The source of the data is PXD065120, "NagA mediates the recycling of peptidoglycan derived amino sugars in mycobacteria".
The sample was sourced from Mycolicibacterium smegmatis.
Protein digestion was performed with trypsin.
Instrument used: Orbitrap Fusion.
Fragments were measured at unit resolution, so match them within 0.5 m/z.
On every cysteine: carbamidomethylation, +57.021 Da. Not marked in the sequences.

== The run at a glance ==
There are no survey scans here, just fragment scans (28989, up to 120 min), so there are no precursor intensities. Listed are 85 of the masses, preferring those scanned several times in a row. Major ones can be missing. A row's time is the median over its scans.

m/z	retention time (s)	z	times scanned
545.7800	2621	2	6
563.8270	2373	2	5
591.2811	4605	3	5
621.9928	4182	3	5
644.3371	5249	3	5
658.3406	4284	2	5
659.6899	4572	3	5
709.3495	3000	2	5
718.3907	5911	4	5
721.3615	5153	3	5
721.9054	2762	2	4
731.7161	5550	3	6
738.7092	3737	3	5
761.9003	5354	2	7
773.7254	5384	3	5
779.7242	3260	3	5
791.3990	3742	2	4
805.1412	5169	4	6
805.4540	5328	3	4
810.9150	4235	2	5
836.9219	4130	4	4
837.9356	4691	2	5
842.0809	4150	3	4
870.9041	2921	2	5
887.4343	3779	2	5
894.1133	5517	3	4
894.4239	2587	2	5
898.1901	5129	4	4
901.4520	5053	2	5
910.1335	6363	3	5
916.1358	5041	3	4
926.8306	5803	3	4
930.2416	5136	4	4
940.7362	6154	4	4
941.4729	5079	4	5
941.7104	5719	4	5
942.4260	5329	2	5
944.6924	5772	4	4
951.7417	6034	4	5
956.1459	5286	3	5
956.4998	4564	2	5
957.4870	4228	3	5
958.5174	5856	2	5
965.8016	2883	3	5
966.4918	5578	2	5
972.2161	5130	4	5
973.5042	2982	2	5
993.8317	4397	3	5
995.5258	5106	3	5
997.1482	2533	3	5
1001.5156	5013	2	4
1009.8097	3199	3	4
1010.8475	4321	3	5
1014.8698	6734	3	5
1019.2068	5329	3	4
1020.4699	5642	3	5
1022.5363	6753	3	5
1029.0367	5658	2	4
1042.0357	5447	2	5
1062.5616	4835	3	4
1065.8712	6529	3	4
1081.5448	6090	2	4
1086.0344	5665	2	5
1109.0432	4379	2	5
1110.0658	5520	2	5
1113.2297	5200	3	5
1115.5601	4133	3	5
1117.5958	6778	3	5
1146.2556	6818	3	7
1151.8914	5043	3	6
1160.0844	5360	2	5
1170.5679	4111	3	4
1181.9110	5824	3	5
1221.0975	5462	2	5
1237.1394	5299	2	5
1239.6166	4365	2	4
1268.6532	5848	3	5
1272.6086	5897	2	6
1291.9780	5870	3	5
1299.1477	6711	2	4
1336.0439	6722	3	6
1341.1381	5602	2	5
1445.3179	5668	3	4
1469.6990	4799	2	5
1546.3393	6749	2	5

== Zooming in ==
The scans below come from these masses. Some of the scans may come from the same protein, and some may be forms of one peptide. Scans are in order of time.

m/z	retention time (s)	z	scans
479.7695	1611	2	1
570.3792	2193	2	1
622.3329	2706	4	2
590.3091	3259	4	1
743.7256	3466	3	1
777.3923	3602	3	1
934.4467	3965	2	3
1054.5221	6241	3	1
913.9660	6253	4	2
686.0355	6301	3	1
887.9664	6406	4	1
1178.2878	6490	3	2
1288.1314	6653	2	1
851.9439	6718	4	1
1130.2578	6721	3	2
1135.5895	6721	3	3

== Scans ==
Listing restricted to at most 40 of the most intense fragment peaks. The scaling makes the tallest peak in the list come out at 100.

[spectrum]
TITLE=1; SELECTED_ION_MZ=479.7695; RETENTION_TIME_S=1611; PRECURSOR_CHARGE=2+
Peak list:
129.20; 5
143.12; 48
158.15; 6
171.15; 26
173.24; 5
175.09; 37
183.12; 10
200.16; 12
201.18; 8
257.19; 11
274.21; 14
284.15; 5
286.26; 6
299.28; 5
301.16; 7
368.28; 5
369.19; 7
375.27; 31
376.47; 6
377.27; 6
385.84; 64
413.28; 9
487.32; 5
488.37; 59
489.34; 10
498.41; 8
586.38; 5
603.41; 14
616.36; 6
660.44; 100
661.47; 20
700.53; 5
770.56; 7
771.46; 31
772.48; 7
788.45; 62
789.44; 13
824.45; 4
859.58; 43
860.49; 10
Proposed peptide: VAQGDLTVR [firm]
Protein: RNA polymerase-binding transcription factor CarD (carD, A0R561)
Peak assignments: a2 = 143.12 | y1-NH3 = 158.15 | b2 = 171.15 | y1 = 175.09 | y2-NH3 = 257.19 | y2 = 274.21 | b3 = 299.28 | y3 = 375.27 | y4 = 488.37 | y4 isotope = 489.34 | y5-NH3 = 586.38 | y5 = 603.41 | y6 = 660.44 | y6 isotope = 661.47 | y7-H2O = 770.56 | y7-NH3 = 771.46 | y7-NH3 isotope = 772.48 | y7 = 788.45 | y7 isotope = 789.44 | y8 = 859.58 | y8 isotope = 860.49

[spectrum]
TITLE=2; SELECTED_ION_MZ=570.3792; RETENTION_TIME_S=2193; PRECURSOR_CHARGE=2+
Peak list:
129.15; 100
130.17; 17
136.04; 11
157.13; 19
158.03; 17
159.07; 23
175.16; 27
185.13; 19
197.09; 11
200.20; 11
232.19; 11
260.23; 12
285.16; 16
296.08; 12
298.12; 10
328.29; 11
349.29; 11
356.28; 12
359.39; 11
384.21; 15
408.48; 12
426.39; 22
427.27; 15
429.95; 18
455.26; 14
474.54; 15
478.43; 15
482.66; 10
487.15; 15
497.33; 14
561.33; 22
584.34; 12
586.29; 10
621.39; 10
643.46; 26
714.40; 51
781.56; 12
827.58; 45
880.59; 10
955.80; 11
Proposed peptide: LAKLAGGVAVIK [firm]
Protein: Chaperonin GroEL 2 (groEL2, A0QQU5) (or a close relative)
Peak assignments: y1-H2O = 129.15 | a2 = 157.13 | b2 = 185.13 | y2 = 260.23 | y3 = 359.39 | b4 = 426.39 | y10 2+ = 478.43 | b5 = 497.33 | precursor-H2O 2+ = 561.33 | y6 = 586.29 | y7 = 643.46 | y8 = 714.40 | b9 = 781.56 | y9 = 827.58 | b10 = 880.59 | y10 = 955.80

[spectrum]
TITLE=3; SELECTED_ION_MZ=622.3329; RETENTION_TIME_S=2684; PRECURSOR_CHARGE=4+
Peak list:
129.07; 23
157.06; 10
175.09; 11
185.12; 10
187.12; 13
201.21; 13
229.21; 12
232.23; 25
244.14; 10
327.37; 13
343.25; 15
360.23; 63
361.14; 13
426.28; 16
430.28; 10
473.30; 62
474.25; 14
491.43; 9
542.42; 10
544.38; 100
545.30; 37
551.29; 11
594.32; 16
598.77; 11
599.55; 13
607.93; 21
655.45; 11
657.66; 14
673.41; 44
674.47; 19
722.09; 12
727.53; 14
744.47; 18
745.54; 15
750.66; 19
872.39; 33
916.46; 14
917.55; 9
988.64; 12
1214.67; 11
Proposed peptide: KVVVTKDETTIVEGAGDAEAIQGR [firm]
Protein: Chaperonin GroEL 2 (groEL2, A0QQU5)
Peak assignments: y1-H2O = 157.06 | y1 = 175.09 | y2 = 232.23 | b3 = 327.37 | y3-NH3 = 343.25 | y3 = 360.23 | y3 isotope = 361.14 | b4 = 426.28 | y8 2+ = 430.28 | y4 = 473.30 | y4 isotope = 474.25 | y5 = 544.38 | y5 isotope = 545.30 | b10 2+ = 551.29 | b11 2+ = 607.93 | b6 = 655.45 | b12 2+ = 657.66 | y6 = 673.41 | y6 isotope = 674.47 | b13 2+ = 722.09 | y7 = 744.47 | b14 2+ = 750.66 | b17 2+ = 872.39 | y9 = 916.46 | y9 isotope = 917.55 | b11 = 1214.67

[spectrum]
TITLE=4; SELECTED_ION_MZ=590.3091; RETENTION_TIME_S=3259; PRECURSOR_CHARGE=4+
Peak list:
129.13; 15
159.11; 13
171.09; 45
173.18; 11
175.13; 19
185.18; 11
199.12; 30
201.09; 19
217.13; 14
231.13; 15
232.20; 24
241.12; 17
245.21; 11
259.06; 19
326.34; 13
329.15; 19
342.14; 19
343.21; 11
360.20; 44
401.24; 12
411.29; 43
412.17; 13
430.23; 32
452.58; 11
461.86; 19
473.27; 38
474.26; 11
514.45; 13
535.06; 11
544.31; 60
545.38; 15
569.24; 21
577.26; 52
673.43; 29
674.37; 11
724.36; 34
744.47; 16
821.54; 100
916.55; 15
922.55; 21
Against scan 3, this peptide measures about 128.10 Da lighter. The peaks in common include scan 3's y1, y2, y3, y4, y5, y6, y7 and y8 2+. Moved by the same mass: that scan's b3 to 199.12 (b2 here).
Proposed peptide: VVVTKDETTIVEGAGDAEAIQGR [good]
Protein: Chaperonin GroEL 2 (groEL2, A0QQU5)
Peak assignments: a2 = 171.09 | y1 = 175.13 | b2 = 199.12 | y2 = 232.20 | y3-H2O = 342.14 | y3 = 360.20 | y8 2+ = 430.23 | y4 = 473.27 | y4 isotope = 474.26 | y5 = 544.31 | y5 isotope = 545.38 | y6 = 673.43 | y6 isotope = 674.37 | y7 = 744.47 | y9 or y18 2+ = 916.55

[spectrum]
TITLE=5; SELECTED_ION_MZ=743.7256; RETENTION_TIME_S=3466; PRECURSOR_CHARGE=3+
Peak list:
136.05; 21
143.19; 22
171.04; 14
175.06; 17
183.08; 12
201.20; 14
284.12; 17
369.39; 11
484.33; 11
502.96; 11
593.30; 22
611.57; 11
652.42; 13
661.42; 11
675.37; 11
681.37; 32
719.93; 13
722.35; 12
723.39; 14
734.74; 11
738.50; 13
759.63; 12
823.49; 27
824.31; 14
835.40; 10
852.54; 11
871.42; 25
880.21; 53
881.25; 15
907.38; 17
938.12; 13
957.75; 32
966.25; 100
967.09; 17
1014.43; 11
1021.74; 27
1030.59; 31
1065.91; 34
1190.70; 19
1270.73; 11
Proposed peptide: VAQGDLTVRVPADNAEYVGVR [firm]
Protein: RNA polymerase-binding transcription factor CarD (carD, A0R561)
Peak assignments: immonium Y = 136.05 | b2 = 171.04 | y1 = 175.06 | y5 = 593.30 | y6 = 722.35 | y13 2+ = 723.39 | y15 2+ = 823.49 | y16-NH3 2+ or y16-H2O 2+ = 871.42 | y16 2+ = 880.21 | y8 = 907.38 | y18 2+ = 966.25 | y20 2+ = 1065.91

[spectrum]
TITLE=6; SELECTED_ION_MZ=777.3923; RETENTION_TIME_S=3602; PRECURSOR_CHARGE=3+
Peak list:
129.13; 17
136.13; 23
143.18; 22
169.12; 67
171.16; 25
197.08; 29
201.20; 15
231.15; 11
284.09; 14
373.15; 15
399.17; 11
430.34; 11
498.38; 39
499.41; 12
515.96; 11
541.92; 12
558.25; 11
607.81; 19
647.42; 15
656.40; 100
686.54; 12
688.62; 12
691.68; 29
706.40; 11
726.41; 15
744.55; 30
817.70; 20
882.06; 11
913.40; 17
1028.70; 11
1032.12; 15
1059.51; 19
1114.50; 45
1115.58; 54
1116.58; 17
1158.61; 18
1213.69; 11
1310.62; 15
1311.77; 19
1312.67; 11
Proposed peptide: VPADNAEYVGVRDVVGQEGLDK [good]
Protein: RNA polymerase-binding transcription factor CarD (carD, A0R561)
Peak assignments: y1-H2O = 129.13 | immonium Y = 136.13 | a2 = 169.12 | b2 = 197.08 | b11 2+ = 558.25 | y13 2+ = 686.54 | y19 3+ = 688.62 | y21 3+ = 744.55 | y15 2+ = 817.70 | y16 2+ = 882.06 | y19 2+ = 1032.12 | y10 = 1059.51 | b11 = 1115.58 | b11 isotope = 1116.58

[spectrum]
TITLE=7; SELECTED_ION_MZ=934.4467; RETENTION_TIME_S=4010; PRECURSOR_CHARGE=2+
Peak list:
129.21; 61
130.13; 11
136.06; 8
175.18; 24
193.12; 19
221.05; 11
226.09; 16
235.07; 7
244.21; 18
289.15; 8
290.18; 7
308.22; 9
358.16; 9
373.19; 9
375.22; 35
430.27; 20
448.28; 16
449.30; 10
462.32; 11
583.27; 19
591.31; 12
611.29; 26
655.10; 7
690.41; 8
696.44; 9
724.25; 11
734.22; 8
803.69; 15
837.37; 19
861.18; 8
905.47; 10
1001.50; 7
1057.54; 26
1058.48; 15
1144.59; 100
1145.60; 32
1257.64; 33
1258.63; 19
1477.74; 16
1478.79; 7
Proposed peptide: FDKGYISGYFVTDAER [firm]
Protein: Chaperonin GroEL 2 (groEL2, A0QQU5)
Peak assignments: immonium Y = 136.06 | y1 = 175.18 | a2 = 235.07 | y3-NH3 = 358.16 | b3-H2O = 373.19 | y3 = 375.22 | b4-H2O = 430.27 | b4 = 448.28 | a5 = 583.27 | y5 = 591.31 | b5 = 611.29 | y6 = 690.41 | a6 = 696.44 | y14 2+ = 803.69 | y7 = 837.37 | y15 2+ = 861.18 | y9 = 1057.54 | y9 isotope = 1058.48 | y10 = 1144.59 | y10 isotope = 1145.60 | y11 = 1257.64 | y11 isotope = 1258.63 | y13 = 1477.74 | y13 isotope = 1478.79

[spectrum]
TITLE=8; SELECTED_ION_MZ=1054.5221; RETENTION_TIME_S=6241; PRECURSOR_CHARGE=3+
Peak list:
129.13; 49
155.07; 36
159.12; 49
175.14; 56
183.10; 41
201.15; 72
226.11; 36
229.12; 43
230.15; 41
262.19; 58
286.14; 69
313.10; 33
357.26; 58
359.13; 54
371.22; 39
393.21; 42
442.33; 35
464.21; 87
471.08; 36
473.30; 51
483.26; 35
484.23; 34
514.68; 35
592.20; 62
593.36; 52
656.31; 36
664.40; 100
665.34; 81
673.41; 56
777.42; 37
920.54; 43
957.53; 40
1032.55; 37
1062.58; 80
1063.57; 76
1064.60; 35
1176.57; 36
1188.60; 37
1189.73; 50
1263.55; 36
Proposed peptide: EVETKEQIAATAGISAGDQSIGDLIAEAMDK [good]
Protein: Chaperonin GroEL 2 (groEL2, A0QQU5)
Peak assignments: y1-H2O = 129.13 | a2 = 201.15 | b2 = 229.12 | y2 = 262.19 | y3 = 393.21 | y4 = 464.21 | y6 = 664.40 | y7 = 777.42 | b8 = 957.53 | y10 = 1062.58

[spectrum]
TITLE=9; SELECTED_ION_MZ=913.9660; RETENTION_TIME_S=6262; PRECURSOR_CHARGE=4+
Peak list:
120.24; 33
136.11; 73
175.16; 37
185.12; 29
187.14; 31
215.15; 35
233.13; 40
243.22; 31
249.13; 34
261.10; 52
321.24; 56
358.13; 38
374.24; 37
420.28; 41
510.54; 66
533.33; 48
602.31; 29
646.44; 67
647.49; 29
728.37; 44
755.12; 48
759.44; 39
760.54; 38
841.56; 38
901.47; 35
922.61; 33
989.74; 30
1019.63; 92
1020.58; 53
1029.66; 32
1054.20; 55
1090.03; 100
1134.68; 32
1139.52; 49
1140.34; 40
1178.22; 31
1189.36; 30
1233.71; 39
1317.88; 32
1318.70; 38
Proposed peptide: FDKGYISGYFVTDAERQEAVLEDPYILLVSSK [good]
Protein: Chaperonin GroEL 2 (groEL2, A0QQU5)
Peak assignments: immonium F = 120.24 | immonium Y = 136.11 | y3 = 321.24 | b3-NH3 = 374.24 | y4 = 420.28 | y9 2+ = 510.54 | y5 = 533.33 | y6 = 646.44 | y6 isotope = 647.49 | y7 = 759.44 | y8 = 922.61 | b17 2+ = 989.74 | y9 = 1019.63 | y9 isotope = 1020.58 | b18 2+ = 1054.20 | y10 = 1134.68 | b20 2+ = 1139.52 | b23 2+ = 1317.88

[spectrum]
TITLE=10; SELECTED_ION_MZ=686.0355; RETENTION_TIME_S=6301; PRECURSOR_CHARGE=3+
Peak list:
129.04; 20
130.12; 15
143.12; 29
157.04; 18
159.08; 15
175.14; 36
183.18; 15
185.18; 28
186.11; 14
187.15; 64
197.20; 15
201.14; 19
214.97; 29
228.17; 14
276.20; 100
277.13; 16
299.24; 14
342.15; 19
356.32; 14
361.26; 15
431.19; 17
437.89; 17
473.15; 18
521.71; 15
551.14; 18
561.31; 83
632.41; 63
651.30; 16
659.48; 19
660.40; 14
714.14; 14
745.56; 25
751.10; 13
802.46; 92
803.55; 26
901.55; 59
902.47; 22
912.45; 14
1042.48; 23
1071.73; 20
Proposed peptide: TLDDELVAQGIVGIAGIDTR [firm]
Protein: Carbamoyl phosphate synthase small chain (carA, I7G8A7)
Peak assignments: y1 = 175.14 | a2 = 187.15 | b2-H2O = 197.20 | y2 = 276.20 | b10 2+ = 521.71 | y5 = 561.31 | y6 = 632.41 | y7 = 745.56 | y8 = 802.46 | y8 isotope = 803.55 | y9 = 901.55 | y9 isotope = 902.47 | b10 = 1042.48 | y11 = 1071.73

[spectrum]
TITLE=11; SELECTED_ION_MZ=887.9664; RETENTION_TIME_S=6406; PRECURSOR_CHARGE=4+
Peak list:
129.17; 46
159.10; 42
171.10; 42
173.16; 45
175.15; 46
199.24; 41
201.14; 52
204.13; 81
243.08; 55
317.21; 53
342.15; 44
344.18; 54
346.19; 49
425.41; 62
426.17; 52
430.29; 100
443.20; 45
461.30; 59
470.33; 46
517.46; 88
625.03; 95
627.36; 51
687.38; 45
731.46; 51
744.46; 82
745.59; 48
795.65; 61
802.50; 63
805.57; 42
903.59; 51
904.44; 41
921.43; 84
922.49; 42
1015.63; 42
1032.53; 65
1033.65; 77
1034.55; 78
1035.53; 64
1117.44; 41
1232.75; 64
Proposed peptide: KAM[+15.9949]LQDM[+15.9949]AILTGGQVISEEVGLSLETADVSLLGK [good]
Protein: Chaperonin GroEL 2 (groEL2, A0QQU5)
Peak assignments: y1-H2O = 129.17 | y3 2+ = 159.10 | y2 = 204.13 | y3 = 317.21 | y4 = 430.29 | b8 2+ = 461.30 | y5 = 517.46 | b11 2+ = 625.03 | y7 = 731.46 | b15 2+ = 795.65 | y8 = 802.50 | y9 = 903.59 | b8 = 921.43 | b8 isotope = 922.49 | y10 = 1032.53 | b9 = 1034.55 | b9 isotope = 1035.53 | y12 = 1232.75

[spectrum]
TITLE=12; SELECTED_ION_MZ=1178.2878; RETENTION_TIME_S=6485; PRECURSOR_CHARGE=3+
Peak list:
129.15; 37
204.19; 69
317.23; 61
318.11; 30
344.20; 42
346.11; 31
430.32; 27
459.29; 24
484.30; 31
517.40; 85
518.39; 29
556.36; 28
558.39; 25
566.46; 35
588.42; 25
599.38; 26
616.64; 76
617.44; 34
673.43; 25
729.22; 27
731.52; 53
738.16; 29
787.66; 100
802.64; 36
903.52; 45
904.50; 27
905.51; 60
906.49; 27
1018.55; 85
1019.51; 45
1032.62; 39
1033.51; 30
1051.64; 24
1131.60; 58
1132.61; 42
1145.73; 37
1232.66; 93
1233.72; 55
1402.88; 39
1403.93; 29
Against scan 11, this peptide measures about 15.99 Da lighter. Shared peaks include that scan's y2, y3, y4, y5, y7, y8, y9 and y10. Shifted by that mass, divided by the ion's charge: scan 11's b8 to 905.51, b9 to 1018.55, b15 2+ to 787.66.
Proposed peptide: KAM[+15.9949]LQDMAILTGGQVISEEVGLSLETADVSLLGK [fair]; else KAMLQDM[+15.9949]AILTGGQVISEEVGLSLETADVSLLGK [speculative]
The peaks do not settle the modification site.
Protein: Chaperonin GroEL 2 (groEL2, A0QQU5)
Peak assignments, taking the likeliest candidate: y1-H2O = 129.15 | y2 = 204.19 | y3 = 317.23 | y4 = 430.32 | y5 = 517.40 | y5 isotope = 518.39 | b10 2+ = 566.46 | b5 = 588.42 | y6-NH3 = 599.38 | y13 2+ = 673.43 | y7 = 731.52 | b14 2+ = 738.16 | b15 2+ = 787.66 | y8 = 802.64 | y9 = 903.52 | y9 isotope = 904.50 | b8 = 905.51 | b8 isotope = 906.49 | b9 = 1018.55 | b9 isotope = 1019.51 | y10 = 1032.62 | y10 isotope = 1033.51 | b10 = 1131.60 | b10 isotope = 1132.61 | y11 = 1145.73 | b11 or y12 = 1232.66 | y14 = 1402.88 | y14 isotope = 1403.93

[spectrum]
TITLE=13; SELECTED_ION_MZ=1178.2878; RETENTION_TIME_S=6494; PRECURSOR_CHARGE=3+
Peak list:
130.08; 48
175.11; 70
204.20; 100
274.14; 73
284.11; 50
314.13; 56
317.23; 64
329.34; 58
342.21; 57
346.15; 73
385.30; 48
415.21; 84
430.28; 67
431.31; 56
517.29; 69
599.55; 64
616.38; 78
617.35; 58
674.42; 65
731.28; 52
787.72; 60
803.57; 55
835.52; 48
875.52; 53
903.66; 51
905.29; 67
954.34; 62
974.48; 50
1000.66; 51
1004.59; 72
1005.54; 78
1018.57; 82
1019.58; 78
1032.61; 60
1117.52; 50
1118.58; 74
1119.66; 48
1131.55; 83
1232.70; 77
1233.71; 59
Compared with scan 11, the neutral mass is about 15.99 Da lighter. The peaks in common include that scan's y2, y3, y4, y5, y9 and y10. Moved by the same mass, divided by the ion's charge: scan 11's b8 to 905.29, b9 to 1018.57, b15 2+ to 787.72.
Proposed peptide: KAMLQDM[+15.9949]AILTGGQVISEEVGLSLETADVSLLGK [tentative]; else KAM[+15.9949]LQDMAILTGGQVISEEVGLSLETADVSLLGK [speculative]
The peaks do not settle the modification site.
Protein: Chaperonin GroEL 2 (groEL2, A0QQU5)
Peak assignments, taking the likeliest candidate: y2 = 204.20 | y3 = 317.23 | y4 = 430.28 | y5 = 517.29 | y6 = 616.38 | b15 2+ = 787.72 | y9 = 903.66 | b8 = 905.29 | b9 = 1018.57 | y10 = 1032.61 | b10 = 1131.55 | y12 or b11 = 1232.70

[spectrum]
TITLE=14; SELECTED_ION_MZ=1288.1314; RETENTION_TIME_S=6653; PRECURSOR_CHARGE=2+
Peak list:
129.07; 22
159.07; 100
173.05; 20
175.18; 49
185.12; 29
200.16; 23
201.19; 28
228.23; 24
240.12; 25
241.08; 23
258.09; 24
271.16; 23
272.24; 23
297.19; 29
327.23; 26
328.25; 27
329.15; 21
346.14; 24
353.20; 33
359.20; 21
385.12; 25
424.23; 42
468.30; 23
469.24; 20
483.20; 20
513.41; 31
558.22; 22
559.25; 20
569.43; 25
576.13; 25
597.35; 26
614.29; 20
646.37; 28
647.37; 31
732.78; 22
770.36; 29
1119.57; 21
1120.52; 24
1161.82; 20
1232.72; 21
Proposed peptide: EQIAATAGISAGDQSIGDLIAEAMDK [tentative]
Protein: Chaperonin GroEL 2 (groEL2, A0QQU5), if the peptide is right
Peak assignments: y1-H2O = 129.07 | b2-H2O = 240.12 | b2 = 258.09 | b3-H2O = 353.20 | b4-H2O = 424.23 | b5 = 513.41 | b6-NH3 = 597.35 | b6 = 614.29 | y6-H2O = 646.37 | y6-NH3 = 647.37

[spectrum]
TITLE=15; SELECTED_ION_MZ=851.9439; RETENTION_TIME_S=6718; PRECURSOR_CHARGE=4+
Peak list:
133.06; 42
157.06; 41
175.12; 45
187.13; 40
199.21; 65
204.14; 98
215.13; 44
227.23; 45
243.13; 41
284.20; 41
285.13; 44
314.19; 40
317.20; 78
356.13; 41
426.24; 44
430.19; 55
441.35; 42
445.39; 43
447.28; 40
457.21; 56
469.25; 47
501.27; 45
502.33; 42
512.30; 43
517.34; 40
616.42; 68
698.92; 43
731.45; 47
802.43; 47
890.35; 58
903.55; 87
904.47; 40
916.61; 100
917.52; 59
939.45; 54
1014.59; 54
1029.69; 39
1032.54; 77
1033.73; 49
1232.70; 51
Proposed peptide: AMLQDM[+15.9949]AILTGGQVISEEVGLSLETADVSLLGK [tentative]; else AM[+15.9949]LQDMAILTGGQVISEEVGLSLETADVSLLGK [tentative]
The peaks do not settle the modification site.
Protein: Chaperonin GroEL 2 (groEL2, A0QQU5)
Peak assignments, taking the likeliest candidate: a2 = 175.12 | y2 = 204.14 | y3 = 317.20 | b4-H2O = 426.24 | y4 = 430.19 | y5 = 517.34 | y6 = 616.42 | y7 = 731.45 | y8 = 802.43 | b8 = 890.35 | y9 = 903.55 | y9 isotope = 904.47 | y10 = 1032.54 | y10 isotope = 1033.73 | y12 = 1232.70

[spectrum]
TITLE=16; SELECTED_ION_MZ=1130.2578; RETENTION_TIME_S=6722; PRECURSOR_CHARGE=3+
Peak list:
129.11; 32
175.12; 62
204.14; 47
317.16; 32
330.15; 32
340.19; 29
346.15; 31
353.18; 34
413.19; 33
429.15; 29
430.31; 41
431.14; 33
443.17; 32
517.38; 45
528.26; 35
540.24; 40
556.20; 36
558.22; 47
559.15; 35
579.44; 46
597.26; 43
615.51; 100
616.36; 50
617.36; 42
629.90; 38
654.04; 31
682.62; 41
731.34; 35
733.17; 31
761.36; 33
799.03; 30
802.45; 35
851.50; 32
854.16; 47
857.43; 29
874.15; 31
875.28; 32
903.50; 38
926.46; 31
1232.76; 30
Compared with scan 11, the neutral mass is about 160.08 Da lighter. Recurring here: that scan's y2, y3, y4, y5, y7, y8, y9 and y12. Moved by the same mass: that scan's b8 to 761.36 (b7 here).
Proposed peptide: AMLQDMAILTGGQVISEEVGLSLETADVSLLGK [good]
Protein: Chaperonin GroEL 2 (groEL2, A0QQU5)
Peak assignments: y1-H2O = 129.11 | a2 = 175.12 | y2 = 204.14 | y3 = 317.16 | y4 = 430.31 | y5 = 517.38 | y6 = 616.36 | y7 = 731.34 | b7 = 761.36 | y8 = 802.45 | b8-NH3 = 857.43 | y9 = 903.50 | y12 = 1232.76

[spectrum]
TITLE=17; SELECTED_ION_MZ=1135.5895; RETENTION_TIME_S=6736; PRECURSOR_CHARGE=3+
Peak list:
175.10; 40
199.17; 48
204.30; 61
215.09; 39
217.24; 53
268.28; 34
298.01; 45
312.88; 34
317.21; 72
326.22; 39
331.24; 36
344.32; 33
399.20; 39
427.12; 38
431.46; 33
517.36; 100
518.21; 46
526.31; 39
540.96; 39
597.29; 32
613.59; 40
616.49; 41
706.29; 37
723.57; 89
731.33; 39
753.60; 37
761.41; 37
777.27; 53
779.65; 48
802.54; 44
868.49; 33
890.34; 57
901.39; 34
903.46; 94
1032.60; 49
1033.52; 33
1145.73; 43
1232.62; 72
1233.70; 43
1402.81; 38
Compared with scan 16, this peptide measures about 16.00 Da heavier. The peaks in common include that scan's y2, y3, y5, y6, y7, y8, y9 and y12. Moved by the same mass: that scan's b7 to 777.27.
Proposed peptide: AMLQDM[+15.9949]AILTGGQVISEEVGLSLETADVSLLGK [tentative]; else AM[+15.9949]LQDMAILTGGQVISEEVGLSLETADVSLLGK [speculative]
The peaks do not settle the modification site.
Protein: Chaperonin GroEL 2 (groEL2, A0QQU5)
Peak assignments, taking the likeliest candidate: a2 = 175.10 | y2 = 204.30 | y3 = 317.21 | y5 = 517.36 | y5 isotope = 518.21 | y6 = 616.49 | b6 = 706.29 | y7 = 731.33 | b7 = 777.27 | y8 = 802.54 | b8 = 890.34 | y9 = 903.46 | y10 = 1032.60 | y10 isotope = 1033.52 | y11 = 1145.73 | y12 = 1232.62 | y12 isotope = 1233.70 | y14 = 1402.81

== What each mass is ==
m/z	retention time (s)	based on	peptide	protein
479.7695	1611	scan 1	VAQGDLTVR	carD
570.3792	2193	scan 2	LAKLAGGVAVIK	groEL2 (or a close relative)
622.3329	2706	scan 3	KVVVTKDETTIVEGAGDAEAIQGR	groEL2
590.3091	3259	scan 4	VVVTKDETTIVEGAGDAEAIQGR	groEL2
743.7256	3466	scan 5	VAQGDLTVRVPADNAEYVGVR	carD
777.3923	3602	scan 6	VPADNAEYVGVRDVVGQEGLDK	carD
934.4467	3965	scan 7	FDKGYISGYFVTDAER	groEL2
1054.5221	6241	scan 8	EVETKEQIAATAGISAGDQSIGDLIAEAMDK	groEL2
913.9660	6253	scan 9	FDKGYISGYFVTDAERQEAVLEDPYILLVSSK	groEL2
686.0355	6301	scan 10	TLDDELVAQGIVGIAGIDTR	carA
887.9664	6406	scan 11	KAM[+15.9949]LQDM[+15.9949]AILTGGQVISEEVGLSLETADVSLLGK	groEL2
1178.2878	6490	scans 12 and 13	KAM[+15.9949]LQDMAILTGGQVISEEVGLSLETADVSLLGK (site uncertain)	groEL2
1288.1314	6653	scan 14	EQIAATAGISAGDQSIGDLIAEAMDK (uncertain)	groEL2, if the peptide is right
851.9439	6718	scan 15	AMLQDM[+15.9949]AILTGGQVISEEVGLSLETADVSLLGK (site uncertain)	groEL2
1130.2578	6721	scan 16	AMLQDMAILTGGQVISEEVGLSLETADVSLLGK	groEL2
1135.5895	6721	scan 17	AMLQDM[+15.9949]AILTGGQVISEEVGLSLETADVSLLGK (site uncertain)	groEL2

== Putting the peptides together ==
- Scans 1, 5 and 6: 3 peptides of RNA polymerase-binding transcription factor CarD (carD, A0R561). These scans cover residues 39-69 of its 162 residues.
- Scans 2, 3, 4, 7, 8, 9, 11, 12, 13, 15, 16 and 17: 8 peptides of Chaperonin GroEL 2 (groEL2, A0QQU5). These scans cover residues 136-166, 193-224, 284-317, 320-343 and 367-378 of its 541 residues. 1 of the peptides could also come from a close relative. Scan 14 may belong here too.